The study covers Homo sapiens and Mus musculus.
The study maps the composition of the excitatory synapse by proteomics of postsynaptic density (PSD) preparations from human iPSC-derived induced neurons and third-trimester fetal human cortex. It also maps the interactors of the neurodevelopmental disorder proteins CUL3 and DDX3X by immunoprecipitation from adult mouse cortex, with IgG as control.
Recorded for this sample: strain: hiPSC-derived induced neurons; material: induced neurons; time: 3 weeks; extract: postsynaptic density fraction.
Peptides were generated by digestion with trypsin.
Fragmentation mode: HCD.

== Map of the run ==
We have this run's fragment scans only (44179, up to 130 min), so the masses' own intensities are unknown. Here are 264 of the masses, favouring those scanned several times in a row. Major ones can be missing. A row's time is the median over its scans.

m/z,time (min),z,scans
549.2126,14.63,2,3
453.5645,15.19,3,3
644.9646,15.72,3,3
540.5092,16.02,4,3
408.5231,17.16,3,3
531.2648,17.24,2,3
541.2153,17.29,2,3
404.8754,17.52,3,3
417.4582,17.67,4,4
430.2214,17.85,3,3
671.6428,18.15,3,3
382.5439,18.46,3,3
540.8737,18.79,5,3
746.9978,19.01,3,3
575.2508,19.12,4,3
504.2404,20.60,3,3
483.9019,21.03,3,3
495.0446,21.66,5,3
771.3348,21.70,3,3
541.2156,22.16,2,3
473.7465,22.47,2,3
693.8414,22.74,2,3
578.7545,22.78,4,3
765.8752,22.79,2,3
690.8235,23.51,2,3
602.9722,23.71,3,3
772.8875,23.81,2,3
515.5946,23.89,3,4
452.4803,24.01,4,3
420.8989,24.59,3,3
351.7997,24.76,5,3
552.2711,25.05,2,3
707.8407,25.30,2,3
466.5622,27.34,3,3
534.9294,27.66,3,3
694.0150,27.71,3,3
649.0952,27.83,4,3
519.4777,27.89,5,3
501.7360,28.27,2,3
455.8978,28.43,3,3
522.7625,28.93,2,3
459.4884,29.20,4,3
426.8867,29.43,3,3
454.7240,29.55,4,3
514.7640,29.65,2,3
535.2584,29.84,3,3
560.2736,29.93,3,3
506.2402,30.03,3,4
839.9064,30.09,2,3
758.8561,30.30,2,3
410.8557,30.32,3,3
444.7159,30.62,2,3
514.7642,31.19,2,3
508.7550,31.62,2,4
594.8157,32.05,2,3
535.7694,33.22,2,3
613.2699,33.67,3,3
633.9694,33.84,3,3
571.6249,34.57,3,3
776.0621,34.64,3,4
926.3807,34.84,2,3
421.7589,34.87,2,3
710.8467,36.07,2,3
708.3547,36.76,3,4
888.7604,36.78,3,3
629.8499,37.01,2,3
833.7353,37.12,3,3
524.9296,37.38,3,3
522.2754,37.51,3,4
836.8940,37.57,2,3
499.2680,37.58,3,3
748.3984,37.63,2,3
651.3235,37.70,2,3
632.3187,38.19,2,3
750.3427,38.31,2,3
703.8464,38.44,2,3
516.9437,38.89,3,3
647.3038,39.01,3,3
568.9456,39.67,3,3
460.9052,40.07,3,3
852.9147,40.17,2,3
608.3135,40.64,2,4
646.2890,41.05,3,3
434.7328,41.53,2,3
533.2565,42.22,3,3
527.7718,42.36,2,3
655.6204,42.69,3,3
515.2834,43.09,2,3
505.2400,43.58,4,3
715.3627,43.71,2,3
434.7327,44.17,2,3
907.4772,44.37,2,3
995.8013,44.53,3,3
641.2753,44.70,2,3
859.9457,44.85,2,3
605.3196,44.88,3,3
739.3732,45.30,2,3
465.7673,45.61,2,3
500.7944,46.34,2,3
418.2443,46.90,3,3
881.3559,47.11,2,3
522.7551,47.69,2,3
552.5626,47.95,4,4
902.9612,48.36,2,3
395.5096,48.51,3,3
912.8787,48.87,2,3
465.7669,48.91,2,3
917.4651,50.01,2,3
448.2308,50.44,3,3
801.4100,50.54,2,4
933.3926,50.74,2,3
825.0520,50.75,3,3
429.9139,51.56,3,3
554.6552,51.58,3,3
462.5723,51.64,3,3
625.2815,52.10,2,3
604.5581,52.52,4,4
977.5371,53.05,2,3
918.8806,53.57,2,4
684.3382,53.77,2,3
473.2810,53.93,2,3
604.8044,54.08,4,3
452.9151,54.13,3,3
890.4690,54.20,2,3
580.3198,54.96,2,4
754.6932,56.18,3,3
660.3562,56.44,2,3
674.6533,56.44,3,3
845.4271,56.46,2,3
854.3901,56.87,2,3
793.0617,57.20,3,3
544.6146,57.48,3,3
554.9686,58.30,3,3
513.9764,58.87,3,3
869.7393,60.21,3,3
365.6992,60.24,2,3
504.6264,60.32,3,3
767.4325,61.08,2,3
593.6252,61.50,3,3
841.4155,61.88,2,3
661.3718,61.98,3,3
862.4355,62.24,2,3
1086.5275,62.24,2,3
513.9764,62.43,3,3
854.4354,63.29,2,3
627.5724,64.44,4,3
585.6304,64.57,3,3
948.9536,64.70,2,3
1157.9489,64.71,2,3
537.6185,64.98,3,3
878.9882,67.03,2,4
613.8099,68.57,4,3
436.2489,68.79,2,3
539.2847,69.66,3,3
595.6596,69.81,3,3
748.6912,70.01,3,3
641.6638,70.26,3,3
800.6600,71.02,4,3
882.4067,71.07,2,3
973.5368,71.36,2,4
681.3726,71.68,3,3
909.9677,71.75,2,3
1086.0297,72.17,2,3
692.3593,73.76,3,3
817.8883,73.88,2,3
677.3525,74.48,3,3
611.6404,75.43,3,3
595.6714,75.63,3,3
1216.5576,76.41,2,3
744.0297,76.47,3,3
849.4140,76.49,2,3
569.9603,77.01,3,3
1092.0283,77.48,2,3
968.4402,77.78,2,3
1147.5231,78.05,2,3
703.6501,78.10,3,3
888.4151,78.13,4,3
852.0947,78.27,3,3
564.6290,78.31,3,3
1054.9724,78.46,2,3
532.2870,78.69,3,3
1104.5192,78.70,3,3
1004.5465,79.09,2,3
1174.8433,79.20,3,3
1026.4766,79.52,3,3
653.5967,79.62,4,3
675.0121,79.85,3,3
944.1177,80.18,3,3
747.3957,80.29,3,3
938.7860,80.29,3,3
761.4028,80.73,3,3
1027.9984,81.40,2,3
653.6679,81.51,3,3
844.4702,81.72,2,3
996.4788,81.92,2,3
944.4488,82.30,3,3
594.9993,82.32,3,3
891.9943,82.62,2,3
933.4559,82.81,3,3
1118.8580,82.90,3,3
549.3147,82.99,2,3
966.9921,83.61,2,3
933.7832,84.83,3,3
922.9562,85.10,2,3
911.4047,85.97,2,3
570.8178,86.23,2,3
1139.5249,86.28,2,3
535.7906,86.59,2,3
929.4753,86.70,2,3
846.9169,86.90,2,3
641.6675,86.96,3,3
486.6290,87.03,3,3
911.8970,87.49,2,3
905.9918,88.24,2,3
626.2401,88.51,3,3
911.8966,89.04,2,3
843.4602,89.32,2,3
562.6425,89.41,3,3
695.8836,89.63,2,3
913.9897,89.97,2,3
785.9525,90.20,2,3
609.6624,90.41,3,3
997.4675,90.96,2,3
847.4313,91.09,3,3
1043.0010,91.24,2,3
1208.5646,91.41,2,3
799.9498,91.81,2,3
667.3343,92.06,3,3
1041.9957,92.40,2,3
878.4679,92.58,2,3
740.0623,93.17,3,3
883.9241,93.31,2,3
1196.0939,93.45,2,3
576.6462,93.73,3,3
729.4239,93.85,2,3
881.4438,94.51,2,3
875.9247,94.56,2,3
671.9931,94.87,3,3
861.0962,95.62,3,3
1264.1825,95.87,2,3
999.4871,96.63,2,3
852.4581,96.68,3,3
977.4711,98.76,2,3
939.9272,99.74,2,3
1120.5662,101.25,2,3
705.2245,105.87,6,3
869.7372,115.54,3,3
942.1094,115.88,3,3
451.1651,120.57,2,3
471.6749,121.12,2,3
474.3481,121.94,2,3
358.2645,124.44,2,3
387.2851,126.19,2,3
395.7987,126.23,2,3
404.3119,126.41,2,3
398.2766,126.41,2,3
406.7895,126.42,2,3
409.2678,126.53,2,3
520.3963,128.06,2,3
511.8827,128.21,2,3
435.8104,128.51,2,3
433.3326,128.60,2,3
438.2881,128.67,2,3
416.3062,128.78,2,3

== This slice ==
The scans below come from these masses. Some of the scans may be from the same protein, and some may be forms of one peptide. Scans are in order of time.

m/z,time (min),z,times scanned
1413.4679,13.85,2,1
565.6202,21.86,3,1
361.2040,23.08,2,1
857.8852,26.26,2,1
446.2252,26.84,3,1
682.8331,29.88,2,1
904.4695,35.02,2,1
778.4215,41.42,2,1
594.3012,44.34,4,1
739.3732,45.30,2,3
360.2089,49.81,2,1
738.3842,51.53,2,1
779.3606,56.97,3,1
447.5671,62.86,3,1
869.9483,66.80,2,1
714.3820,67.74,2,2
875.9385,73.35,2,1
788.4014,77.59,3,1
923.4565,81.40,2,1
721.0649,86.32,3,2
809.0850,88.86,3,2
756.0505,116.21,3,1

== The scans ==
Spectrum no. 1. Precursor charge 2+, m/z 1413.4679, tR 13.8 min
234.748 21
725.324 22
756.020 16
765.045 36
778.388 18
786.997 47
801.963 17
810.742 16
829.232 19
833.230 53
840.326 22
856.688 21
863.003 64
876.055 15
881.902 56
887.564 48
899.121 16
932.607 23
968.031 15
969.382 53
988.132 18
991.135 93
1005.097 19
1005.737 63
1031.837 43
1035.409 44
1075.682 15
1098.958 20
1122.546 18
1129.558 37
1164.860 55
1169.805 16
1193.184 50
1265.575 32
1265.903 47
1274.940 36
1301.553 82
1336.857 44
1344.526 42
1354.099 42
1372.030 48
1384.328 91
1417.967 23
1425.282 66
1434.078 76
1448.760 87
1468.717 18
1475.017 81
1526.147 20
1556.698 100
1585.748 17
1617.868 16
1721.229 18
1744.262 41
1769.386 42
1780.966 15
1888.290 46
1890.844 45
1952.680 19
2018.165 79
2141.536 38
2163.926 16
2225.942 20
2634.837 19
Potential peptides: no reliable match

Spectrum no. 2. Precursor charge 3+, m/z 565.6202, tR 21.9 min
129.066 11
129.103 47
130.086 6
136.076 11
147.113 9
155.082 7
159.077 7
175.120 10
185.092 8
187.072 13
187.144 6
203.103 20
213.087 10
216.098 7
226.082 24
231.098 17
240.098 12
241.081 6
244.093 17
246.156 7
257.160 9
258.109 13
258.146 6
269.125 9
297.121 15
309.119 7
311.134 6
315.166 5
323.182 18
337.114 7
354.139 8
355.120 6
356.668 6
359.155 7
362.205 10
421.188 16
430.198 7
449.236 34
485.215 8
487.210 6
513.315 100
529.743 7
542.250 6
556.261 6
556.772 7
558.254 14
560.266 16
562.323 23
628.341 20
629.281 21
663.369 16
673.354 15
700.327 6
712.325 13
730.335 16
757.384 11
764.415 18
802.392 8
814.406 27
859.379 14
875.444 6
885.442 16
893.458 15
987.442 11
Potential peptides:
- TEKSNIEETTISSQK [almost certain]
What each peak is:
129.066 11 unassigned
129.103 47 y1-H2O
130.086 6 y1-NH3
136.076 11 unassigned
147.113 9 y1
155.082 7 unassigned
159.077 7 unassigned
175.120 10 unassigned
185.092 8 unassigned
187.072 13 unassigned
187.144 6 unassigned
203.103 20 a2
213.087 10 b2-H2O
216.098 7 unassigned
226.082 24 unassigned
231.098 17 b2
240.098 12 unassigned
241.081 6 unassigned
244.093 17 unassigned
246.156 7 unassigned
257.160 9 y2-H2O
258.109 13 unassigned
258.146 6 y2-NH3
269.125 9 unassigned
297.121 15 unassigned
309.119 7 unassigned
311.134 6 unassigned
315.166 5 int. SNI
323.182 18 y6-H2O²⁺
337.114 7 unassigned
354.139 8 unassigned
355.120 6 unassigned
356.668 6 unassigned
359.155 7 unassigned
362.205 10 y3
421.188 16 unassigned
430.198 7 unassigned
449.236 34 y4
485.215 8 unassigned
487.210 6 unassigned
513.315 100 unassigned
529.743 7 unassigned
542.250 6 unassigned
556.261 6 unassigned
556.772 7 unassigned
558.254 14 unassigned
560.266 16 b5
562.323 23 y5
628.341 20 unassigned
629.281 21 unassigned
663.369 16 y6
673.354 15 b6
700.327 6 unassigned
712.325 13 unassigned
730.335 16 unassigned
757.384 11 unassigned
764.415 18 y7
802.392 8 b7
814.406 27 unassigned
859.379 14 unassigned
875.444 6 y8-H2O
885.442 16 unassigned
893.458 15 y8
987.442 11 unassigned

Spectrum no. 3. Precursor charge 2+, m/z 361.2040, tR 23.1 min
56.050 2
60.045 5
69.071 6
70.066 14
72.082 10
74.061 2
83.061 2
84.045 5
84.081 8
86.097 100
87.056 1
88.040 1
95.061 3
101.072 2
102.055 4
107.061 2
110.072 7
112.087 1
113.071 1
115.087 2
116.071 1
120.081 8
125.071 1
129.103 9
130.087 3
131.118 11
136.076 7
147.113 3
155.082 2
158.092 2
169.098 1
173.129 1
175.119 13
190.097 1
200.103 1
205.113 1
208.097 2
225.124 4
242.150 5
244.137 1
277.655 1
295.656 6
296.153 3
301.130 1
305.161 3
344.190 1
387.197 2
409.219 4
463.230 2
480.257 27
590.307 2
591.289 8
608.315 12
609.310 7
Potential peptides: unassigned

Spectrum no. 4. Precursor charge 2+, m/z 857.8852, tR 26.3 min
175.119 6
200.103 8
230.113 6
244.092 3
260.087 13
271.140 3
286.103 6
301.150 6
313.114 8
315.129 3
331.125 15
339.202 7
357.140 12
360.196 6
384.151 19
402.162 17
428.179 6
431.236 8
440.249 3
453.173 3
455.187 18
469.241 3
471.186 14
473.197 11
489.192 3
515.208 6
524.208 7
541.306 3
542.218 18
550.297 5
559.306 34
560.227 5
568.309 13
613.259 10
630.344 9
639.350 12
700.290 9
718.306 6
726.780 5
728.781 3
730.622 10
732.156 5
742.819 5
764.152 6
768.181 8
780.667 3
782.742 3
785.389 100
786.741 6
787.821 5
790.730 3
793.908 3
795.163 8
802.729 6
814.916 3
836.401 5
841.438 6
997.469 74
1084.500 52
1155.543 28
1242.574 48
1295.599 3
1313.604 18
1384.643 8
Potential peptides:
- SDGAAASASPDPEGAAGGAR [almost certain]
What each peak is:
175.119 6 y1
200.103 8 int. GAA
230.113 6 int. AAS
244.092 3 int. DGA
260.087 13 b3
271.140 3 int. GAAA
286.103 6 unassigned
301.150 6 int. AAAS
313.114 8 b4-H2O
315.129 3 int. DGAA
331.125 15 b4
339.202 7 unassigned
357.140 12 unassigned
360.196 6 y4
384.151 19 b5-H2O
402.162 17 b5
428.179 6 unassigned
431.236 8 y5
440.249 3 unassigned
453.173 3 unassigned
455.187 18 b6-H2O
469.241 3 unassigned
471.186 14 unassigned
473.197 11 b6
489.192 3 unassigned
515.208 6 unassigned
524.208 7 unassigned
541.306 3 unassigned
542.218 18 b7-H2O
550.297 5 unassigned
559.306 34 unassigned
560.227 5 b7
568.309 13 unassigned
613.259 10 b8-H2O
630.344 9 unassigned
639.350 12 unassigned
700.290 9 b9-H2O
718.306 6 b9
726.780 5 unassigned
728.781 3 unassigned
730.622 10 unassigned
732.156 5 unassigned
742.819 5 unassigned
764.152 6 unassigned
768.181 8 unassigned
780.667 3 unassigned
782.742 3 unassigned
785.389 100 y9
786.741 6 unassigned
787.821 5 unassigned
790.730 3 unassigned
793.908 3 unassigned
795.163 8 unassigned
802.729 6 unassigned
814.916 3 unassigned
836.401 5 unassigned
841.438 6 unassigned
997.469 74 y11
1084.500 52 y12
1155.543 28 y13
1242.574 48 y14
1295.599 3 y15-H2O
1313.604 18 y15
1384.643 8 y16

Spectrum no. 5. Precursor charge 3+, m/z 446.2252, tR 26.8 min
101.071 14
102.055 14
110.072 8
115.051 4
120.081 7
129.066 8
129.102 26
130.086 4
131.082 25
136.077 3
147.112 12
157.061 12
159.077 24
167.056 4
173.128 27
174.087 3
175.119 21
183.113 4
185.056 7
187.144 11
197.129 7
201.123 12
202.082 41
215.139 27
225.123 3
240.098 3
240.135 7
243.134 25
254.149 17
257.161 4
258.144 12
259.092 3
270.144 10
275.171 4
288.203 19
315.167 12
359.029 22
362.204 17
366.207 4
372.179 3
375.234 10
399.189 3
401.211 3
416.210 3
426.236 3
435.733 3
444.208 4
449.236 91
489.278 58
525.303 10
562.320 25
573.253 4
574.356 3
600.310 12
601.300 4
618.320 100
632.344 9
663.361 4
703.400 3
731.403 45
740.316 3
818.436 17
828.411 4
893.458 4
Compared with scan 2, this peptide measures about 358.18 Da lighter. Shared peaks include that scan's y1, y3, y4, y5, y6 and y8. Shifted by that mass: that scan's b5 to 202.08 (b2 here), b6 to 315.17 (b3 here), b7 to 444.21 (b4 here).
Potential peptides:
- SNIEETTISSQK [almost certain]
What each peak is:
101.071 14 immonium Q
102.055 14 immonium E
110.072 8 unassigned
115.051 4 unassigned
120.081 7 unassigned
129.066 8 unassigned
129.102 26 y1-H2O
130.086 4 y1-NH3
131.082 25 unassigned
136.077 3 unassigned
147.112 12 y1
157.061 12 unassigned
159.077 24 unassigned
167.056 4 unassigned
173.128 27 unassigned
174.087 3 a2
175.119 21 unassigned
183.113 4 unassigned
185.056 7 b2-NH3
187.144 11 unassigned
197.129 7 unassigned
201.123 12 unassigned
202.082 41 b2
215.139 27 unassigned
225.123 3 y4²⁺
240.098 3 unassigned
240.135 7 unassigned
243.134 25 unassigned
254.149 17 unassigned
257.161 4 y2-H2O
258.144 12 y2-NH3
259.092 3 unassigned
270.144 10 unassigned
275.171 4 y2
288.203 19 unassigned
315.167 12 b3
359.029 22 unassigned
362.204 17 y3
366.207 4 unassigned
372.179 3 int. IEE
375.234 10 unassigned
399.189 3 unassigned
401.211 3 unassigned
416.210 3 unassigned
426.236 3 unassigned
435.733 3 unassigned
444.208 4 b4
449.236 91 y4
489.278 58 unassigned
525.303 10 unassigned
562.320 25 y5
573.253 4 b5
574.356 3 unassigned
600.310 12 unassigned
601.300 4 unassigned
618.320 100 unassigned
632.344 9 unassigned
663.361 4 y6
703.400 3 unassigned
731.403 45 unassigned
740.316 3 unassigned
818.436 17 unassigned
828.411 4 unassigned
893.458 4 y8
Likely co-fragmented peptide: ASLENSLR [z=2] - b2 159.08, y1 175.12, y2 288.20, y3 375.23, y4 489.28, y5 618.32, y6 731.40, y7 818.44

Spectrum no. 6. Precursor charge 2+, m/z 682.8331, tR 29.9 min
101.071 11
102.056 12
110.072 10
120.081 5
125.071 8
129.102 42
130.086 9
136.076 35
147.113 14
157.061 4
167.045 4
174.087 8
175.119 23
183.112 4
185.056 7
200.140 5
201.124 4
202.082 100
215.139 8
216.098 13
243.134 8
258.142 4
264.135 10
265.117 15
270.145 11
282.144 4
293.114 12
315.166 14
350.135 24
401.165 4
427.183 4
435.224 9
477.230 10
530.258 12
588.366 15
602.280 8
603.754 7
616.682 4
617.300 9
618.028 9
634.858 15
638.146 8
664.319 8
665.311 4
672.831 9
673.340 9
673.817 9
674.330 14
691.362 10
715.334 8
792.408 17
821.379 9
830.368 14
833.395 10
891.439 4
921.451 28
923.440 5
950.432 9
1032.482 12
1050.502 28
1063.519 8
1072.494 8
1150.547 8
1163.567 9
Potential peptides:
- SNIEETTIS[+27.9949]SQK [about even]
- SNIEETTISS[+27.9949]QK [about even]
These differ only in where the modification sits.
What each peak is under the best match:
101.071 11 immonium Q
102.056 12 immonium E
110.072 10 unassigned
120.081 5 unassigned
125.071 8 unassigned
129.102 42 y1-H2O
130.086 9 y1-NH3
136.076 35 unassigned
147.113 14 y1
157.061 4 unassigned
167.045 4 unassigned
174.087 8 a2
175.119 23 unassigned
183.112 4 unassigned
185.056 7 b2-NH3
200.140 5 unassigned
201.124 4 unassigned
202.082 100 b2
215.139 8 int. TI
216.098 13 int. SQ
243.134 8 int. IE
258.142 4 y2-NH3
264.135 10 unassigned
265.117 15 unassigned
270.145 11 unassigned
282.144 4 unassigned
293.114 12 unassigned
315.166 14 b3
350.135 24 unassigned
401.165 4 unassigned
427.183 4 b4-NH3
435.224 9 unassigned
477.230 10 y4
530.258 12 unassigned
588.366 15 unassigned
602.280 8 unassigned
603.754 7 unassigned
616.682 4 unassigned
617.300 9 unassigned
618.028 9 unassigned
634.858 15 unassigned
638.146 8 unassigned
664.319 8 unassigned
665.311 4 unassigned
672.831 9 unassigned
673.340 9 unassigned
673.817 9 unassigned
674.330 14 unassigned
691.362 10 y6
715.334 8 unassigned
792.408 17 y7
821.379 9 unassigned
830.368 14 unassigned
833.395 10 unassigned
891.439 4 unassigned
921.451 28 y8
923.440 5 unassigned
950.432 9 unassigned
1032.482 12 y9-H2O
1050.502 28 y9
1063.519 8 unassigned
1072.494 8 unassigned
1150.547 8 unassigned
1163.567 9 unassigned

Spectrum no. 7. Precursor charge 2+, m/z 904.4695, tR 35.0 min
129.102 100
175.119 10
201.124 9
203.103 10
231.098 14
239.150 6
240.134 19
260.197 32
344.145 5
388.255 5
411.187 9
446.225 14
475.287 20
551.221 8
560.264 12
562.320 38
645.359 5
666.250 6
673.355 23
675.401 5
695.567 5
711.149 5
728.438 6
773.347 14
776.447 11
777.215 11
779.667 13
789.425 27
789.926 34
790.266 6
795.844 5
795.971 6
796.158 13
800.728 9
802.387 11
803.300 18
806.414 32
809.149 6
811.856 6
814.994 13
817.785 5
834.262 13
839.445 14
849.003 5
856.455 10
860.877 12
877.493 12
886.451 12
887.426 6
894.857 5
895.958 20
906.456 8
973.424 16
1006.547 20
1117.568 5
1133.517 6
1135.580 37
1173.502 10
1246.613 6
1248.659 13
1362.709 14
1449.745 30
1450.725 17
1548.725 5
Against scan 2, the neutral mass is about 113.09 Da heavier. Shared peaks include that scan's b2, b5, b6 and b7. Moved by the same mass: that scan's y1 to 260.20 (y2 here), y3 to 475.29 (y4 here), y4 to 562.32 (y5 here), y5 to 675.40 (y6 here), y6 to 776.45 (y7 here).
Potential peptides:
- TEKSNIEETTISSQKI [almost certain]
What each peak is:
129.102 100 unassigned
175.119 10 unassigned
201.124 9 int. IS
203.103 10 a2
231.098 14 b2
239.150 6 unassigned
240.134 19 unassigned
260.197 32 y2
344.145 5 unassigned
388.255 5 y3
411.187 9 unassigned
446.225 14 b4
475.287 20 y4
551.221 8 unassigned
560.264 12 b5
562.320 38 y5
645.359 5 a6
666.250 6 unassigned
673.355 23 b6
675.401 5 y6
695.567 5 unassigned
711.149 5 unassigned
728.438 6 unassigned
773.347 14 unassigned
776.447 11 y7
777.215 11 unassigned
779.667 13 unassigned
789.425 27 y14²⁺
789.926 34 y14²⁺ iso1
790.266 6 unassigned
795.844 5 unassigned
795.971 6 unassigned
796.158 13 unassigned
800.728 9 unassigned
802.387 11 b7
803.300 18 unassigned
806.414 32 unassigned
809.149 6 unassigned
811.856 6 unassigned
814.994 13 unassigned
817.785 5 unassigned
834.262 13 unassigned
839.445 14 unassigned
849.003 5 unassigned
856.455 10 unassigned
860.877 12 unassigned
877.493 12 y8
886.451 12 unassigned
887.426 6 unassigned
894.857 5 unassigned
895.958 20 precursor-NH3²⁺
906.456 8 unassigned
973.424 16 unassigned
1006.547 20 y9
1117.568 5 y10-H2O
1133.517 6 b10
1135.580 37 y10
1173.502 10 unassigned
1246.613 6 b11
1248.659 13 y11
1362.709 14 y12
1449.745 30 y13
1450.725 17 unassigned
1548.725 5 b14

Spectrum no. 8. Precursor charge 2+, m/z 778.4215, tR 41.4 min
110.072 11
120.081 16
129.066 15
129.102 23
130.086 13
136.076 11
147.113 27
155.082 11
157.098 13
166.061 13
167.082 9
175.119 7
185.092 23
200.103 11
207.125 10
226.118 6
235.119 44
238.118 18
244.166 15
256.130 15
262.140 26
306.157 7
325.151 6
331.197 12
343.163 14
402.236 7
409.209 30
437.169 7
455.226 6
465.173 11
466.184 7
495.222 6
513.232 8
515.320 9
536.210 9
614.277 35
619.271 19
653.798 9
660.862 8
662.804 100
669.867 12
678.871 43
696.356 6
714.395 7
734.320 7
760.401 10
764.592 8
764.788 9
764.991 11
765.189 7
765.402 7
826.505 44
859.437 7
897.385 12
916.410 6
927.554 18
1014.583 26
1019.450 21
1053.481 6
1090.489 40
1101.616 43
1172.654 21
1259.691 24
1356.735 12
Potential peptides:
- GAAPSASSTPTIIASPK [almost certain]
What each peak is:
110.072 11 unassigned
120.081 16 unassigned
129.066 15 b2
129.102 23 y1-H2O
130.086 13 y1-NH3
136.076 11 unassigned
147.113 27 y1
155.082 11 unassigned
157.098 13 unassigned
166.061 13 unassigned
167.082 9 unassigned
175.119 7 unassigned
185.092 23 unassigned
200.103 11 b3
207.125 10 unassigned
226.118 6 unassigned
235.119 44 unassigned
238.118 18 int. APS-H2O
244.166 15 y2
256.130 15 int. APS
262.140 26 unassigned
306.157 7 unassigned
325.151 6 unassigned
331.197 12 y3
343.163 14 int. PSAS
402.236 7 y4
409.209 30 unassigned
437.169 7 unassigned
455.226 6 b6
465.173 11 unassigned
466.184 7 unassigned
495.222 6 unassigned
513.232 8 unassigned
515.320 9 y5
536.210 9 unassigned
614.277 35 unassigned
619.271 19 unassigned
653.798 9 unassigned
660.862 8 unassigned
662.804 100 unassigned
669.867 12 y14-H2O²⁺
678.871 43 y14²⁺
696.356 6 unassigned
714.395 7 y15²⁺
734.320 7 unassigned
760.401 10 unassigned
764.592 8 unassigned
764.788 9 unassigned
764.991 11 unassigned
765.189 7 unassigned
765.402 7 unassigned
826.505 44 y8
859.437 7 unassigned
897.385 12 unassigned
916.410 6 unassigned
927.554 18 y9
1014.583 26 y10
1019.450 21 unassigned
1053.481 6 unassigned
1090.489 40 unassigned
1101.616 43 y11
1172.654 21 y12
1259.691 24 y13
1356.735 12 y14
Likely co-fragmented peptide: DDPHAC[+57.0215]YSTVFDK [z=2] - y2 262.14, y3 409.21, b4 465.17, b5 536.21, y6 696.36, y8 1019.45, y9 1090.49

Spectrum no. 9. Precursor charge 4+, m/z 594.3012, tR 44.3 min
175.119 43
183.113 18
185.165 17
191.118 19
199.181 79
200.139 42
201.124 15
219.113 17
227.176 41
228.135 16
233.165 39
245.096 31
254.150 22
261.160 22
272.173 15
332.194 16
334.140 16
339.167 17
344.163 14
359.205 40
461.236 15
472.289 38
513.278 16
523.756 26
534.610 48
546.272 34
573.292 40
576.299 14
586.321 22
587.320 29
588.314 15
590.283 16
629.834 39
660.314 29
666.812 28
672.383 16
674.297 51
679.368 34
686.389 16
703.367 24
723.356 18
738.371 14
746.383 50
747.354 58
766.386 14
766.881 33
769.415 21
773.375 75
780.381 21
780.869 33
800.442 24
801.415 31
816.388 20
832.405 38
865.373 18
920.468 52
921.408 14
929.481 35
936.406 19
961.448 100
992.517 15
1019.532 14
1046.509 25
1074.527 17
Potential peptides:
- VKDSEDVPM[+15.9949]VLVGNKC[+57.0215]DLPSR [almost certain]
What each peak is:
175.119 43 y1
183.113 18 unassigned
185.165 17 unassigned
191.118 19 unassigned
199.181 79 unassigned
200.139 42 unassigned
201.124 15 unassigned
219.113 17 unassigned
227.176 41 unassigned
228.135 16 y4-NH3²⁺
233.165 39 unassigned
245.096 31 unassigned
254.150 22 unassigned
261.160 22 unassigned
272.173 15 unassigned
332.194 16 unassigned
334.140 16 unassigned
339.167 17 unassigned
344.163 14 int. VPM[+15.9949]
359.205 40 y3
461.236 15 unassigned
472.289 38 y4
513.278 16 unassigned
523.756 26 y9²⁺
534.610 48 y14³⁺
546.272 34 unassigned
573.292 40 y10²⁺
576.299 14 unassigned
586.321 22 unassigned
587.320 29 y5
588.314 15 unassigned
590.283 16 unassigned
629.834 39 y11²⁺
660.314 29 unassigned
666.812 28 unassigned
672.383 16 unassigned
674.297 51 b6
679.368 34 y12²⁺
686.389 16 unassigned
703.367 24 unassigned
723.356 18 unassigned
738.371 14 unassigned
746.383 50 unassigned
747.354 58 y6
766.386 14 unassigned
766.881 33 unassigned
769.415 21 y14-CH4SO²⁺
773.375 75 b7
780.381 21 unassigned
780.869 33 unassigned
800.442 24 unassigned
801.415 31 y14²⁺
816.388 20 unassigned
832.405 38 unassigned
865.373 18 unassigned
920.468 52 unassigned
921.408 14 unassigned
929.481 35 unassigned
936.406 19 unassigned
961.448 100 unassigned
992.517 15 unassigned
1019.532 14 unassigned
1046.509 25 y9
1074.527 17 unassigned

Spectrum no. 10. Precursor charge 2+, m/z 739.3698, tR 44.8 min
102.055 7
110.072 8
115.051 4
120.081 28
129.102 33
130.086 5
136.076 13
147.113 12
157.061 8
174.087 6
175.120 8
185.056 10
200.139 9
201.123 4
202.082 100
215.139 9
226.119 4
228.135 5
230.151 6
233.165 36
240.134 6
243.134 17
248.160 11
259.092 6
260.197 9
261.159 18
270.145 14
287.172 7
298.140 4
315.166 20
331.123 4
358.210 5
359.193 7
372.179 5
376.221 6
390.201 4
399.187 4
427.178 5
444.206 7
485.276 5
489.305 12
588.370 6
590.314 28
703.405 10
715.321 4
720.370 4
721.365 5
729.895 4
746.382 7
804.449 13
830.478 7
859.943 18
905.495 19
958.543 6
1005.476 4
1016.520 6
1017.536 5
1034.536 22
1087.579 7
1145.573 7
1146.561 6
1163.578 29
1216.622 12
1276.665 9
Against scan 5, the neutral mass is about 141.07 Da heavier. The peaks in common include that scan's b2, b3 and b4. Shifted by that mass: that scan's y4 to 590.31 (y5 here), y5 to 703.41 (y6 here), y6 to 804.45 (y7 here), y8 to 1034.54 (y9 here).
Potential peptides:
- SNIEETTISS[+27.9949]QKI [about even]
- SNIEETTIS[+27.9949]SQKI [less likely]
These differ only in where the modification sits.
What each peak is under the best match:
102.055 7 immonium E
110.072 8 unassigned
115.051 4 unassigned
120.081 28 unassigned
129.102 33 unassigned
130.086 5 unassigned
136.076 13 unassigned
147.113 12 unassigned
157.061 8 unassigned
174.087 6 a2
175.120 8 unassigned
185.056 10 b2-NH3
200.139 9 int. NI-CO
201.123 4 int. IS
202.082 100 b2
215.139 9 int. TI
226.119 4 unassigned
228.135 5 int. NI
230.151 6 unassigned
233.165 36 unassigned
240.134 6 unassigned
243.134 17 int. IE
248.160 11 unassigned
259.092 6 int. EE
260.197 9 y2
261.159 18 unassigned
270.145 14 unassigned
287.172 7 a3
298.140 4 b3-NH3
315.166 20 b3
331.123 4 int. SS[+27.9949]Q
358.210 5 unassigned
359.193 7 unassigned
372.179 5 int. IEE
376.221 6 unassigned
390.201 4 unassigned
399.187 4 unassigned
427.178 5 b4-NH3
444.206 7 b4
485.276 5 y4-H2O
489.305 12 unassigned
588.370 6 unassigned
590.314 28 y5
703.405 10 y6
715.321 4 unassigned
720.370 4 unassigned
721.365 5 unassigned
729.895 4 unassigned
746.382 7 unassigned
804.449 13 y7
830.478 7 unassigned
859.943 18 unassigned
905.495 19 y8
958.543 6 unassigned
1005.476 4 unassigned
1016.520 6 y9-H2O
1017.536 5 unassigned
1034.536 22 y9
1087.579 7 unassigned
1145.573 7 y10-H2O
1146.561 6 y10-NH3
1163.578 29 y10
1216.622 12 unassigned
1276.665 9 y11

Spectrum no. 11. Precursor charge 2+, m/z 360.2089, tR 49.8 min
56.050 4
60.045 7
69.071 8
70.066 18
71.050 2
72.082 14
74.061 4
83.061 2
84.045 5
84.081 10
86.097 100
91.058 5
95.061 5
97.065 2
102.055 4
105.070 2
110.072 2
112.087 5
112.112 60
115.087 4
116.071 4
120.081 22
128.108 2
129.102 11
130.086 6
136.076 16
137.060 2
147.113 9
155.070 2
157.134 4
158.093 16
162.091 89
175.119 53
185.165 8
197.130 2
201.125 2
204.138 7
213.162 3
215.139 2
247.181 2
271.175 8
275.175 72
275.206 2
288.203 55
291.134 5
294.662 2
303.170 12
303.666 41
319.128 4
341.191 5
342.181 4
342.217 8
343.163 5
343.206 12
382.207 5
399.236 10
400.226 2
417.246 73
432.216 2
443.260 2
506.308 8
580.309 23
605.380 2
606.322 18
Potential peptides:
- [+26.0157]-GIFTAGK [less likely]
What each peak is:
56.050 4 a1
60.045 7 unassigned
69.071 8 unassigned
70.066 18 unassigned
71.050 2 unassigned
72.082 14 unassigned
74.061 4 immonium T
83.061 2 unassigned
84.045 5 b1
84.081 10 immonium K-NH3
86.097 100 immonium L/I
91.058 5 unassigned
95.061 5 unassigned
97.065 2 unassigned
102.055 4 unassigned
105.070 2 unassigned
110.072 2 unassigned
112.087 5 unassigned
112.112 60 unassigned
115.087 4 unassigned
116.071 4 unassigned
120.081 22 immonium F
128.108 2 unassigned
129.102 11 y1-H2O
130.086 6 y1-NH3
136.076 16 unassigned
137.060 2 unassigned
147.113 9 y1
155.070 2 unassigned
157.134 4 unassigned
158.093 16 unassigned
162.091 89 unassigned
175.119 53 unassigned
185.165 8 unassigned
197.130 2 b2
201.125 2 unassigned
204.138 7 y2
213.162 3 unassigned
215.139 2 unassigned
247.181 2 unassigned
271.175 8 unassigned
275.175 72 y3
275.206 2 unassigned
288.203 55 unassigned
291.134 5 unassigned
294.662 2 unassigned
303.170 12 unassigned
303.666 41 unassigned
319.128 4 unassigned
341.191 5 unassigned
342.181 4 unassigned
342.217 8 unassigned
343.163 5 unassigned
343.206 12 unassigned
382.207 5 unassigned
399.236 10 unassigned
400.226 2 unassigned
417.246 73 unassigned
432.216 2 unassigned
443.260 2 unassigned
506.308 8 unassigned
580.309 23 unassigned
605.380 2 unassigned
606.322 18 unassigned

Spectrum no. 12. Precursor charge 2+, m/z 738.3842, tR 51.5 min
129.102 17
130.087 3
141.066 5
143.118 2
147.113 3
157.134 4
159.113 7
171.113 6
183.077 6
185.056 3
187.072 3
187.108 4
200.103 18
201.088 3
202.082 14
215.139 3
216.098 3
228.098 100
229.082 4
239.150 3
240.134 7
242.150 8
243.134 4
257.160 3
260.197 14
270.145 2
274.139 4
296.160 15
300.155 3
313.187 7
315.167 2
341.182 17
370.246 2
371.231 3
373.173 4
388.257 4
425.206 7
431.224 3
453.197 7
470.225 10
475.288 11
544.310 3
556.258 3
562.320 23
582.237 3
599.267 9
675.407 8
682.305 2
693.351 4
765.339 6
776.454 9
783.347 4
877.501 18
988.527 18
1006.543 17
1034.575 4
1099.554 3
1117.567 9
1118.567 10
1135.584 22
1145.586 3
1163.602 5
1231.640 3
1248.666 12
Compared with scan 7, the neutral mass is about 332.17 Da lighter. Shared peaks include that scan's y4, y5, y6, y7, y8, y9, y10 and y11. Moved by the same mass: scan 7's b5 to 228.10 (b2 here), b6 to 341.18 (b3 here), b7 to 470.23 (b4 here).
Potential peptides:
- [+26.0157]-SNIEETTISSQKI [more likely than not]
What each peak is:
129.102 17 unassigned
130.087 3 unassigned
141.066 5 unassigned
143.118 2 unassigned
147.113 3 unassigned
157.134 4 unassigned
159.113 7 unassigned
171.113 6 unassigned
183.077 6 unassigned
185.056 3 unassigned
187.072 3 unassigned
187.108 4 unassigned
200.103 18 a2
201.088 3 unassigned
202.082 14 unassigned
215.139 3 int. TI
216.098 3 int. SQ
228.098 100 b2
229.082 4 unassigned
239.150 3 unassigned
240.134 7 unassigned
242.150 8 unassigned
243.134 4 int. IE
257.160 3 int. QK
260.197 14 y2
270.145 2 unassigned
274.139 4 unassigned
296.160 15 unassigned
300.155 3 unassigned
313.187 7 a3
315.167 2 unassigned
341.182 17 b3
370.246 2 y3-H2O
371.231 3 y3-NH3
373.173 4 unassigned
388.257 4 y3
425.206 7 unassigned
431.224 3 int. SSQK
453.197 7 b4-NH3
470.225 10 b4
475.288 11 y4
544.310 3 y5-H2O
556.258 3 unassigned
562.320 23 y5
582.237 3 b5-NH3
599.267 9 b5
675.407 8 y6
682.305 2 b6-H2O
693.351 4 unassigned
765.339 6 unassigned
776.454 9 y7
783.347 4 b7-H2O
877.501 18 y8
988.527 18 y9-H2O
1006.543 17 y9
1034.575 4 unassigned
1099.554 3 unassigned
1117.567 9 y10-H2O
1118.567 10 y10-NH3
1135.584 22 y10
1145.586 3 unassigned
1163.602 5 unassigned
1231.640 3 y11-NH3
1248.666 12 y11

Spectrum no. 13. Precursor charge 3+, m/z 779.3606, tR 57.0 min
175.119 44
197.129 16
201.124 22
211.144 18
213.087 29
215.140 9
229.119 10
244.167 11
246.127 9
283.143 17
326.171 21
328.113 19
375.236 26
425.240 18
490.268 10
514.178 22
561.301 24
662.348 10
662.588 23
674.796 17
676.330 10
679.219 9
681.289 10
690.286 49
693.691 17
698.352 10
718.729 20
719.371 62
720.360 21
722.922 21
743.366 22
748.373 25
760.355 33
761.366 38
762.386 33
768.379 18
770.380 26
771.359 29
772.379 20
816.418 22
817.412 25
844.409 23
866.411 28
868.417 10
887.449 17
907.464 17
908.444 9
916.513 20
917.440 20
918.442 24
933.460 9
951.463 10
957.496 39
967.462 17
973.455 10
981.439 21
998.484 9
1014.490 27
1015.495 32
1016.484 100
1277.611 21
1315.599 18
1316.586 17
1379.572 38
Potential peptides:
- MKPDIVC[+57.0215]IPDDADM[+15.9949]GTADSLR [almost certain]
What each peak is:
175.119 44 y1
197.129 16 unassigned
201.124 22 unassigned
211.144 18 unassigned
213.087 29 unassigned
215.140 9 unassigned
229.119 10 unassigned
244.167 11 unassigned
246.127 9 unassigned
283.143 17 unassigned
326.171 21 int. PDI
328.113 19 int. PDD
375.236 26 y3
425.240 18 int. PDIV
490.268 10 y4
514.178 22 int. PDDAD
561.301 24 y5
662.348 10 y6
662.588 23 unassigned
674.796 17 unassigned
676.330 10 unassigned
679.219 9 unassigned
681.289 10 y13-H2O²⁺
690.286 49 y13²⁺
693.691 17 unassigned
698.352 10 int. PDIVC[+57.0215]I
718.729 20 unassigned
719.371 62 y7
720.360 21 unassigned
722.922 21 unassigned
743.366 22 unassigned
748.373 25 unassigned
760.355 33 unassigned
761.366 38 unassigned
762.386 33 unassigned
768.379 18 unassigned
770.380 26 unassigned
771.359 29 unassigned
772.379 20 unassigned
816.418 22 a7
817.412 25 unassigned
844.409 23 b7
866.411 28 y8
868.417 10 unassigned
887.449 17 unassigned
907.464 17 unassigned
908.444 9 unassigned
916.513 20 unassigned
917.440 20 y9-CH4SO
918.442 24 y9-CH4SO iso1
933.460 9 unassigned
951.463 10 unassigned
957.496 39 b8
967.462 17 unassigned
973.455 10 unassigned
981.439 21 y9
998.484 9 unassigned
1014.490 27 unassigned
1015.495 32 unassigned
1016.484 100 unassigned
1277.611 21 unassigned
1315.599 18 unassigned
1316.586 17 unassigned
1379.572 38 y13

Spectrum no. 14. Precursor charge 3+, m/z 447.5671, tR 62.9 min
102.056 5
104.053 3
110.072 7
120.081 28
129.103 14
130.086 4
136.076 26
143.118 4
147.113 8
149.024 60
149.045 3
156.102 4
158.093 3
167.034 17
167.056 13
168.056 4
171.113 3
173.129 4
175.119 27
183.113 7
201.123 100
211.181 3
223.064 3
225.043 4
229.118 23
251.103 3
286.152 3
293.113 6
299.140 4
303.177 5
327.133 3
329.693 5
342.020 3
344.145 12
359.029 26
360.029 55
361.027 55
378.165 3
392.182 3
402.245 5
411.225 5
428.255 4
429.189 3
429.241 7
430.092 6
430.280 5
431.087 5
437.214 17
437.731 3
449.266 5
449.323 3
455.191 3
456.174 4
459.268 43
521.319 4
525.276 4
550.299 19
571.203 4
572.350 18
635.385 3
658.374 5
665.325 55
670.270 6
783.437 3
Potential peptides:
- VDYYEVLGVQR [almost certain]
What each peak is:
102.056 5 immonium E
104.053 3 unassigned
110.072 7 unassigned
120.081 28 unassigned
129.103 14 unassigned
130.086 4 unassigned
136.076 26 immonium Y
143.118 4 unassigned
147.113 8 unassigned
149.024 60 unassigned
149.045 3 unassigned
156.102 4 unassigned
158.093 3 y1-NH3
167.034 17 unassigned
167.056 13 unassigned
168.056 4 unassigned
171.113 3 unassigned
173.129 4 unassigned
175.119 27 y1
183.113 7 unassigned
201.123 100 unassigned
211.181 3 unassigned
223.064 3 unassigned
225.043 4 unassigned
229.118 23 unassigned
251.103 3 unassigned
286.152 3 y2-NH3
293.113 6 unassigned
299.140 4 unassigned
303.177 5 y2
327.133 3 unassigned
329.693 5 unassigned
342.020 3 unassigned
344.145 12 unassigned
359.029 26 unassigned
360.029 55 unassigned
361.027 55 unassigned
378.165 3 b3
392.182 3 unassigned
402.245 5 y3
411.225 5 unassigned
428.255 4 unassigned
429.189 3 unassigned
429.241 7 unassigned
430.092 6 unassigned
430.280 5 unassigned
431.087 5 unassigned
437.214 17 unassigned
437.731 3 unassigned
449.266 5 unassigned
449.323 3 unassigned
455.191 3 unassigned
456.174 4 unassigned
459.268 43 y4
521.319 4 unassigned
525.276 4 unassigned
550.299 19 unassigned
571.203 4 unassigned
572.350 18 y5
635.385 3 unassigned
658.374 5 unassigned
665.325 55 unassigned
670.270 6 b5
783.437 3 y7-NH3

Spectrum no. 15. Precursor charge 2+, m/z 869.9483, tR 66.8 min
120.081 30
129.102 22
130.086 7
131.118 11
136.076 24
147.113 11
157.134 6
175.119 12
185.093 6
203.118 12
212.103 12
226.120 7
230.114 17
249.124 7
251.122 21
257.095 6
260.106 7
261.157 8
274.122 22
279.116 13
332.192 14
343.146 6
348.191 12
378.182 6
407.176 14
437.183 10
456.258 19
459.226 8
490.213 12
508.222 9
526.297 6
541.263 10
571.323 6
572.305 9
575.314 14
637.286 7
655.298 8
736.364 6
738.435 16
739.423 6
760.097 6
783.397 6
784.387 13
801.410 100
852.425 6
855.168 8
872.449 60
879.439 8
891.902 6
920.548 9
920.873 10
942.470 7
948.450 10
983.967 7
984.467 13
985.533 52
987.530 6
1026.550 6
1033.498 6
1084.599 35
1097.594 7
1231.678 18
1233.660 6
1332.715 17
Potential peptides:
- FMQTFVLAPEGSVANK [almost certain]
What each peak is:
120.081 30 immonium F
129.102 22 y1-H2O
130.086 7 y1-NH3
131.118 11 unassigned
136.076 24 unassigned
147.113 11 y1
157.134 6 unassigned
175.119 12 unassigned
185.093 6 unassigned
203.118 12 unassigned
212.103 12 int. QT-H2O
226.120 7 unassigned
230.114 17 int. QT
249.124 7 int. TF
251.122 21 a2
257.095 6 unassigned
260.106 7 int. MQ
261.157 8 y2
274.122 22 unassigned
279.116 13 b2
332.192 14 y3
343.146 6 unassigned
348.191 12 int. TFV
378.182 6 unassigned
407.176 14 b3
437.183 10 unassigned
456.258 19 unassigned
459.226 8 unassigned
490.213 12 b4-H2O
508.222 9 b4
526.297 6 unassigned
541.263 10 int. PEGSVA
571.323 6 unassigned
572.305 9 unassigned
575.314 14 y6
637.286 7 b5-H2O
655.298 8 b5
736.364 6 unassigned
738.435 16 unassigned
739.423 6 unassigned
760.097 6 unassigned
783.397 6 y8-H2O
784.387 13 y8-NH3
801.410 100 y8
852.425 6 unassigned
855.168 8 unassigned
872.449 60 y9
879.439 8 unassigned
891.902 6 unassigned
920.548 9 unassigned
920.873 10 unassigned
942.470 7 unassigned
948.450 10 unassigned
983.967 7 unassigned
984.467 13 unassigned
985.533 52 y10
987.530 6 unassigned
1026.550 6 unassigned
1033.498 6 unassigned
1084.599 35 y11
1097.594 7 unassigned
1231.678 18 y12
1233.660 6 unassigned
1332.715 17 y13

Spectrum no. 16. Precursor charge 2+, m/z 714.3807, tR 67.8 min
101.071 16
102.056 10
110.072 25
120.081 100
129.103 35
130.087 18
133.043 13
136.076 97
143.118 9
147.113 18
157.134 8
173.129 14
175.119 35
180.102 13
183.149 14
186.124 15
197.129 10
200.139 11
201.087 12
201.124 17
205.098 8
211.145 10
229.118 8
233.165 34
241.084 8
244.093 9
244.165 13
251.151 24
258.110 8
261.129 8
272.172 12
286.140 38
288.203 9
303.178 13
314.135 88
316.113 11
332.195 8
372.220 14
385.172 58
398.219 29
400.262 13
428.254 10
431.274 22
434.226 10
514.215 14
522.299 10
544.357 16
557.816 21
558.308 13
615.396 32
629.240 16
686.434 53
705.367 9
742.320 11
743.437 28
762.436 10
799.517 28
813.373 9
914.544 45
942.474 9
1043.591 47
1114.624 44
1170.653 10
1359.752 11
Potential peptides: unknown

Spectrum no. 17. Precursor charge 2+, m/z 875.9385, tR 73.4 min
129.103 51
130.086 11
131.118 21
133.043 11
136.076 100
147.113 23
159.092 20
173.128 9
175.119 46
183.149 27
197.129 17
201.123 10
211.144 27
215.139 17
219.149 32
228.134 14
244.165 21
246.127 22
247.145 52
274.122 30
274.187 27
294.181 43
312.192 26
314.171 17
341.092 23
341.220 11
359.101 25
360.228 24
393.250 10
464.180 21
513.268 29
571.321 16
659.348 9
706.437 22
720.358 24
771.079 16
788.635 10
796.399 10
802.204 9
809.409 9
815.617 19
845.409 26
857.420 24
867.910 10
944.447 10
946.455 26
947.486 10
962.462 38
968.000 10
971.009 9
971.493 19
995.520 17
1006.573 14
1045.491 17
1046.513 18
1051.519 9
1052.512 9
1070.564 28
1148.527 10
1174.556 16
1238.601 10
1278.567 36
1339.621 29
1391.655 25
Potential peptides:
- FVLINW[+31.9898]TGEGVNDVR [highly likely]
What each peak is:
129.103 51 unassigned
130.086 11 unassigned
131.118 21 unassigned
133.043 11 unassigned
136.076 100 unassigned
147.113 23 unassigned
159.092 20 immonium W
173.128 9 unassigned
175.119 46 y1
183.149 27 unassigned
197.129 17 unassigned
201.123 10 unassigned
211.144 27 unassigned
215.139 17 unassigned
219.149 32 a2
228.134 14 unassigned
244.165 21 unassigned
246.127 22 unassigned
247.145 52 b2
274.122 30 unassigned
274.187 27 y2
294.181 43 unassigned
312.192 26 unassigned
314.171 17 unassigned
341.092 23 unassigned
341.220 11 int. LIN
359.101 25 unassigned
360.228 24 b3
393.250 10 unassigned
464.180 21 unassigned
513.268 29 unassigned
571.321 16 unassigned
659.348 9 y6
706.437 22 unassigned
720.358 24 unassigned
771.079 16 unassigned
788.635 10 unassigned
796.399 10 unassigned
802.204 9 unassigned
809.409 9 unassigned
815.617 19 unassigned
845.409 26 y8
857.420 24 unassigned
867.910 10 unassigned
944.447 10 unassigned
946.455 26 y9
947.486 10 unassigned
962.462 38 unassigned
968.000 10 unassigned
971.009 9 unassigned
971.493 19 unassigned
995.520 17 unassigned
1006.573 14 unassigned
1045.491 17 unassigned
1046.513 18 unassigned
1051.519 9 unassigned
1052.512 9 unassigned
1070.564 28 unassigned
1148.527 10 unassigned
1174.556 16 unassigned
1238.601 10 unassigned
1278.567 36 y11
1339.621 29 unassigned
1391.655 25 y12

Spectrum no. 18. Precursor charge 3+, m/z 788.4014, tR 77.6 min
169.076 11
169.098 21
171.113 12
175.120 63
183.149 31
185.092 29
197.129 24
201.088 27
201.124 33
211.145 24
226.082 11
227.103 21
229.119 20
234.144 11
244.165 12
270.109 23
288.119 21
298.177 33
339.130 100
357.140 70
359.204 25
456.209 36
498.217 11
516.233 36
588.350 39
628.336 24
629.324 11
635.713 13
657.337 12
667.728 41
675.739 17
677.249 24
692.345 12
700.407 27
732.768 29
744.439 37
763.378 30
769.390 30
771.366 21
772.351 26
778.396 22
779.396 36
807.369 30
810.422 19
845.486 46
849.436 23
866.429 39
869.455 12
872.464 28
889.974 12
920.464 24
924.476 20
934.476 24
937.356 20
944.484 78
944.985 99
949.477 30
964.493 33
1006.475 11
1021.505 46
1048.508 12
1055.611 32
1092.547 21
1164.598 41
Potential peptides:
- DLSEALPETSM[+15.9949]DPITGVGVVASR with an M+3 precursor [highly likely]
What each peak is:
169.076 11 unassigned
169.098 21 unassigned
171.113 12 unassigned
175.120 63 y1
183.149 31 unassigned
185.092 29 unassigned
197.129 24 unassigned
201.088 27 unassigned
201.124 33 a2
211.145 24 unassigned
226.082 11 unassigned
227.103 21 unassigned
229.119 20 b2
234.144 11 unassigned
244.165 12 unassigned
270.109 23 int. SEA-H2O
288.119 21 int. SEA
298.177 33 unassigned
339.130 100 unassigned
357.140 70 unassigned
359.204 25 unassigned
456.209 36 unassigned
498.217 11 b5-H2O
516.233 36 b5
588.350 39 y6
628.336 24 unassigned
629.324 11 b6
635.713 13 unassigned
657.337 12 unassigned
667.728 41 unassigned
675.739 17 unassigned
677.249 24 int. PETSM[+15.9949]D
692.345 12 unassigned
700.407 27 unassigned
732.768 29 unassigned
744.439 37 y8
763.378 30 unassigned
769.390 30 unassigned
771.366 21 unassigned
772.351 26 unassigned
778.396 22 unassigned
779.396 36 unassigned
807.369 30 unassigned
810.422 19 unassigned
845.486 46 y9
849.436 23 unassigned
866.429 39 y17²⁺
869.455 12 unassigned
872.464 28 unassigned
889.974 12 unassigned
920.464 24 unassigned
924.476 20 unassigned
934.476 24 unassigned
937.356 20 unassigned
944.484 78 unassigned
944.985 99 unassigned
949.477 30 unassigned
964.493 33 unassigned
1006.475 11 unassigned
1021.505 46 unassigned
1048.508 12 unassigned
1055.611 32 y11
1092.547 21 unassigned
1164.598 41 unassigned

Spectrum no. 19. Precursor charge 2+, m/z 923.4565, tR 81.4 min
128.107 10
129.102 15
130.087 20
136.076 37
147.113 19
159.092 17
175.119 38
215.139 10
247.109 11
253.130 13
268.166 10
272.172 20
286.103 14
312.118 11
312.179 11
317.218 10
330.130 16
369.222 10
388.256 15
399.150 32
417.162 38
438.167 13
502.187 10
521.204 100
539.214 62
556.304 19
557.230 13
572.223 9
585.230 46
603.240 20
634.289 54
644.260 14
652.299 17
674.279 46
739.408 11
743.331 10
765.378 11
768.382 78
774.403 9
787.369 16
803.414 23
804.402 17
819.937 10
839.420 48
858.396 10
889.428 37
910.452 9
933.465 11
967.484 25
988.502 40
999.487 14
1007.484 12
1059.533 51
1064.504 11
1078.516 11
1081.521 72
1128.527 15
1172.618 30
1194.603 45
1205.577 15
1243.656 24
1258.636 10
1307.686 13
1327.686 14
Potential peptides:
- Q[-17.0265]YYTLLNQAPDMLHR [more likely than not]
What each peak is:
128.107 10 unassigned
129.102 15 unassigned
130.087 20 unassigned
136.076 37 immonium Y
147.113 19 unassigned
159.092 17 unassigned
175.119 38 y1
215.139 10 int. TL
247.109 11 a2
253.130 13 unassigned
268.166 10 unassigned
272.172 20 unassigned
286.103 14 unassigned
312.118 11 unassigned
312.179 11 y2
317.218 10 unassigned
330.130 16 unassigned
369.222 10 unassigned
388.256 15 unassigned
399.150 32 unassigned
417.162 38 unassigned
438.167 13 b3
502.187 10 unassigned
521.204 100 b4-H2O
539.214 62 b4
556.304 19 y4
557.230 13 unassigned
572.223 9 unassigned
585.230 46 unassigned
603.240 20 unassigned
634.289 54 b5-H2O
644.260 14 unassigned
652.299 17 b5
674.279 46 unassigned
739.408 11 unassigned
743.331 10 unassigned
765.378 11 b6
768.382 78 y6
774.403 9 unassigned
787.369 16 unassigned
803.414 23 unassigned
804.402 17 unassigned
819.937 10 unassigned
839.420 48 y7
858.396 10 unassigned
889.428 37 unassigned
910.452 9 unassigned
933.465 11 unassigned
967.484 25 y8
988.502 40 unassigned
999.487 14 unassigned
1007.484 12 b8
1059.533 51 unassigned
1064.504 11 y9-NH3
1078.516 11 b9
1081.521 72 y9
1128.527 15 unassigned
1172.618 30 unassigned
1194.603 45 y10
1205.577 15 unassigned
1243.656 24 unassigned
1258.636 10 unassigned
1307.686 13 y11
1327.686 14 unassigned

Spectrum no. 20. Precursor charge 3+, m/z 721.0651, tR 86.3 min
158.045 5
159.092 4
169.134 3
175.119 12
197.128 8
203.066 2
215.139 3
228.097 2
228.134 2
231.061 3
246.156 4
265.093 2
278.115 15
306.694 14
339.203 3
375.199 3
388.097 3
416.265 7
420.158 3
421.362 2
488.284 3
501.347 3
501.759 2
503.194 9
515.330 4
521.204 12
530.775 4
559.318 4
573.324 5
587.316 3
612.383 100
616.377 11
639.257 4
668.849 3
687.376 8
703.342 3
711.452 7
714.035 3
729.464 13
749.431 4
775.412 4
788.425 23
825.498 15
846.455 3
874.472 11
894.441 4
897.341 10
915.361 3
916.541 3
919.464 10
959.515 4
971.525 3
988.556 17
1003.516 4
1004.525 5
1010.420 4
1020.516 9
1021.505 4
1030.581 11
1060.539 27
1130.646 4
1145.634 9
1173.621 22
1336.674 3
Potential peptides:
- VDLRNYLEGIYNVPVAAVR [almost certain]
What each peak is:
158.045 5 unassigned
159.092 4 unassigned
169.134 3 int. VP-CO
175.119 12 y1
197.128 8 int. VP
203.066 2 unassigned
215.139 3 unassigned
228.097 2 unassigned
228.134 2 unassigned
231.061 3 unassigned
246.156 4 unassigned
265.093 2 unassigned
278.115 15 int. NY
306.694 14 y6²⁺
339.203 3 int. PVAA
375.199 3 unassigned
388.097 3 unassigned
416.265 7 y4
420.158 3 unassigned
421.362 2 unassigned
488.284 3 unassigned
501.347 3 unassigned
501.759 2 unassigned
503.194 9 unassigned
515.330 4 y5
521.204 12 unassigned
530.775 4 b9²⁺
559.318 4 unassigned
573.324 5 unassigned
587.316 3 b10²⁺
612.383 100 y6
616.377 11 unassigned
639.257 4 unassigned
668.849 3 b11²⁺
687.376 8 unassigned
703.342 3 unassigned
711.452 7 y7
714.035 3 unassigned
729.464 13 unassigned
749.431 4 unassigned
775.412 4 b13²⁺
788.425 23 unassigned
825.498 15 y8
846.455 3 unassigned
874.472 11 b7
894.441 4 unassigned
897.341 10 unassigned
915.361 3 unassigned
916.541 3 unassigned
919.464 10 unassigned
959.515 4 unassigned
971.525 3 y9-NH3
988.556 17 y9
1003.516 4 b8
1004.525 5 b8 iso1
1010.420 4 unassigned
1020.516 9 unassigned
1021.505 4 unassigned
1030.581 11 unassigned
1060.539 27 b9
1130.646 4 unassigned
1145.634 9 a10
1173.621 22 b10
1336.674 3 b11

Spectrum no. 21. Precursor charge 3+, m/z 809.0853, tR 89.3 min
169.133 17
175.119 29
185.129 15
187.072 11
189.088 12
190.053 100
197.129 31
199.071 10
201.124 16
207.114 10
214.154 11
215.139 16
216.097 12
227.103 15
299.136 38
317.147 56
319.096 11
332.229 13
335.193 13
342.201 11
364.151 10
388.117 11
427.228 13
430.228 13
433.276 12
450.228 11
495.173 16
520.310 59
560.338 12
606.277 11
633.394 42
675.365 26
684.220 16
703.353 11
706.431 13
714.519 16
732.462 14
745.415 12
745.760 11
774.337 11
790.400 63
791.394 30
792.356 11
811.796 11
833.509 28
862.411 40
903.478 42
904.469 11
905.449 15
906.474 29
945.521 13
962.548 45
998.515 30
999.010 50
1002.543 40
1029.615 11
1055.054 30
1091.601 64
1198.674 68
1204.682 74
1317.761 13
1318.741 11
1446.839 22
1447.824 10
Potential peptides:
- TSQIGESFEEILEETVISTK[+57.0215]K [more likely than not]
- TSQIGESFEEILEETVISTKK[+57.0215] [less likely]
These differ only in where the modification sits.
What each peak is under the best match:
169.133 17 unassigned
175.119 29 unassigned
185.129 15 unassigned
187.072 11 unassigned
189.088 12 b2
190.053 100 unassigned
197.129 31 unassigned
199.071 10 unassigned
201.124 16 unassigned
207.114 10 unassigned
214.154 11 unassigned
215.139 16 unassigned
216.097 12 unassigned
227.103 15 unassigned
299.136 38 b3-H2O
317.147 56 b3
319.096 11 unassigned
332.229 13 y2
335.193 13 unassigned
342.201 11 unassigned
364.151 10 int. ESF
388.117 11 unassigned
427.228 13 unassigned
430.228 13 b4
433.276 12 y3
450.228 11 unassigned
495.173 16 unassigned
520.310 59 y4
560.338 12 unassigned
606.277 11 unassigned
633.394 42 y5
675.365 26 unassigned
684.220 16 unassigned
703.353 11 unassigned
706.431 13 unassigned
714.519 16 unassigned
732.462 14 y6
745.415 12 unassigned
745.760 11 unassigned
774.337 11 unassigned
790.400 63 unassigned
791.394 30 unassigned
792.356 11 unassigned
811.796 11 unassigned
833.509 28 y7
862.411 40 unassigned
903.478 42 unassigned
904.469 11 unassigned
905.449 15 unassigned
906.474 29 unassigned
945.521 13 y8-NH3
962.548 45 y8
998.515 30 y17²⁺
999.010 50 y17²⁺ iso1
1002.543 40 unassigned
1029.615 11 unassigned
1055.054 30 y18²⁺
1091.601 64 y9
1198.674 68 unassigned
1204.682 74 y10
1317.761 13 y11
1318.741 11 unassigned
1446.839 22 unassigned
1447.824 10 unassigned

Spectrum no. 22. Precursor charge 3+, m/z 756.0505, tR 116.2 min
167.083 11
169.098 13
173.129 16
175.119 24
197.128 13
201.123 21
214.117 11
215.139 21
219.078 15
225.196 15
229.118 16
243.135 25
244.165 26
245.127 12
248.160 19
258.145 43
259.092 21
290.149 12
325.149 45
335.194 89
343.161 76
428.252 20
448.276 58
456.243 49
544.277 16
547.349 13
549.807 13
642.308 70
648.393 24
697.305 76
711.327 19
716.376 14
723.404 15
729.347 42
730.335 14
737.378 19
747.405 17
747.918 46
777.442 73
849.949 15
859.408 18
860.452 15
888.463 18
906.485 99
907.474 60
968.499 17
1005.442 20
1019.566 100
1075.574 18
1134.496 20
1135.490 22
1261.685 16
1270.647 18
Potential peptides:
- [+26.0157]-TSQIGESFEEILEETVISTK [highly likely]
What each peak is:
167.083 11 unassigned
169.098 13 unassigned
173.129 16 int. TV-CO
175.119 24 unassigned
197.128 13 unassigned
201.123 21 int. TV
214.117 11 unassigned
215.139 21 int. EI-CO
219.078 15 unassigned
225.196 15 unassigned
229.118 16 unassigned
243.135 25 int. EI
244.165 26 unassigned
245.127 12 unassigned
248.160 19 y2
258.145 43 unassigned
259.092 21 int. EE
290.149 12 unassigned
325.149 45 b3-H2O
335.194 89 y3
343.161 76 b3
428.252 20 a4
448.276 58 y4
456.243 49 b4
544.277 16 unassigned
547.349 13 y5
549.807 13 unassigned
642.308 70 b6
648.393 24 y6
697.305 76 unassigned
711.327 19 b7-H2O
716.376 14 unassigned
723.404 15 unassigned
729.347 42 b7
730.335 14 unassigned
737.378 19 unassigned
747.405 17 unassigned
747.918 46 unassigned
777.442 73 y7
849.949 15 unassigned
859.408 18 unassigned
860.452 15 unassigned
888.463 18 y8-H2O
906.485 99 y8
907.474 60 unassigned
968.499 17 unassigned
1005.442 20 b9
1019.566 100 y9
1075.574 18 unassigned
1134.496 20 b10
1135.490 22 b10 iso1
1261.685 16 y11
1270.647 18 unassigned

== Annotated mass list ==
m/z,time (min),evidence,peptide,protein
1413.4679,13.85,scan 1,no label,-
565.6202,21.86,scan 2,TEKSNIEETTISSQK,INA
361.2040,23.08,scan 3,no label,-
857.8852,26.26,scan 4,SDGAAASASPDPEGAAGGAR,XKR7
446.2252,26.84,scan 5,SNIEETTISSQK,INA
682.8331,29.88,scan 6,SNIEETTIS[+27.9949]SQK (site uncertain),INA
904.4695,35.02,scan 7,TEKSNIEETTISSQKI,INA
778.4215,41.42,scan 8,GAAPSASSTPTIIASPK,GABRA3
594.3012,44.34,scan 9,VKDSEDVPM[+15.9949]VLVGNKC[+57.0215]DLPSR,KRAS
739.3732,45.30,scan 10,SNIEETTISS[+27.9949]QKI (site uncertain),INA
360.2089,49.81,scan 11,[+26.0157]-GIFTAGK (only a guess),"TAMM41, if the peptide is right"
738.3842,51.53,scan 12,[+26.0157]-SNIEETTISSQKI (uncertain),"INA, if the peptide is right"
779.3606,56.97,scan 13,MKPDIVC[+57.0215]IPDDADM[+15.9949]GTADSLR,EIF2B3
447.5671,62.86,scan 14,VDYYEVLGVQR,DNAJB6 (or a close relative)
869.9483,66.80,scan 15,FMQTFVLAPEGSVANK,G3BP1
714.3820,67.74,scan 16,no label,-
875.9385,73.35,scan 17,FVLINW[+31.9898]TGEGVNDVR,DBNL
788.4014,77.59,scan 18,DLSEALPETSM[+15.9949]DPITGVGVVASR with an M+3 precursor,MVB12B
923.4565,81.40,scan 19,Q[-17.0265]YYTLLNQAPDMLHR (uncertain),"G3BP1, if the peptide is right"
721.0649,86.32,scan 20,VDLRNYLEGIYNVPVAAVR,MRPL23
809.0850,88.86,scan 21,TSQIGESFEEILEETVISTK[+57.0215]K (uncertain),"INA, if the peptide is right"
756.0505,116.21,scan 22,[+26.0157]-TSQIGESFEEILEETVISTK,INA

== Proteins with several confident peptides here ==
- Scans 2, 5, 6, 7, 10 and 22: 5 peptides of Alpha-internexin (INA, Q16352). These scans cover residues 463-482 and 484-499 of its 499 residues. Scans 12 and 21 may belong here too.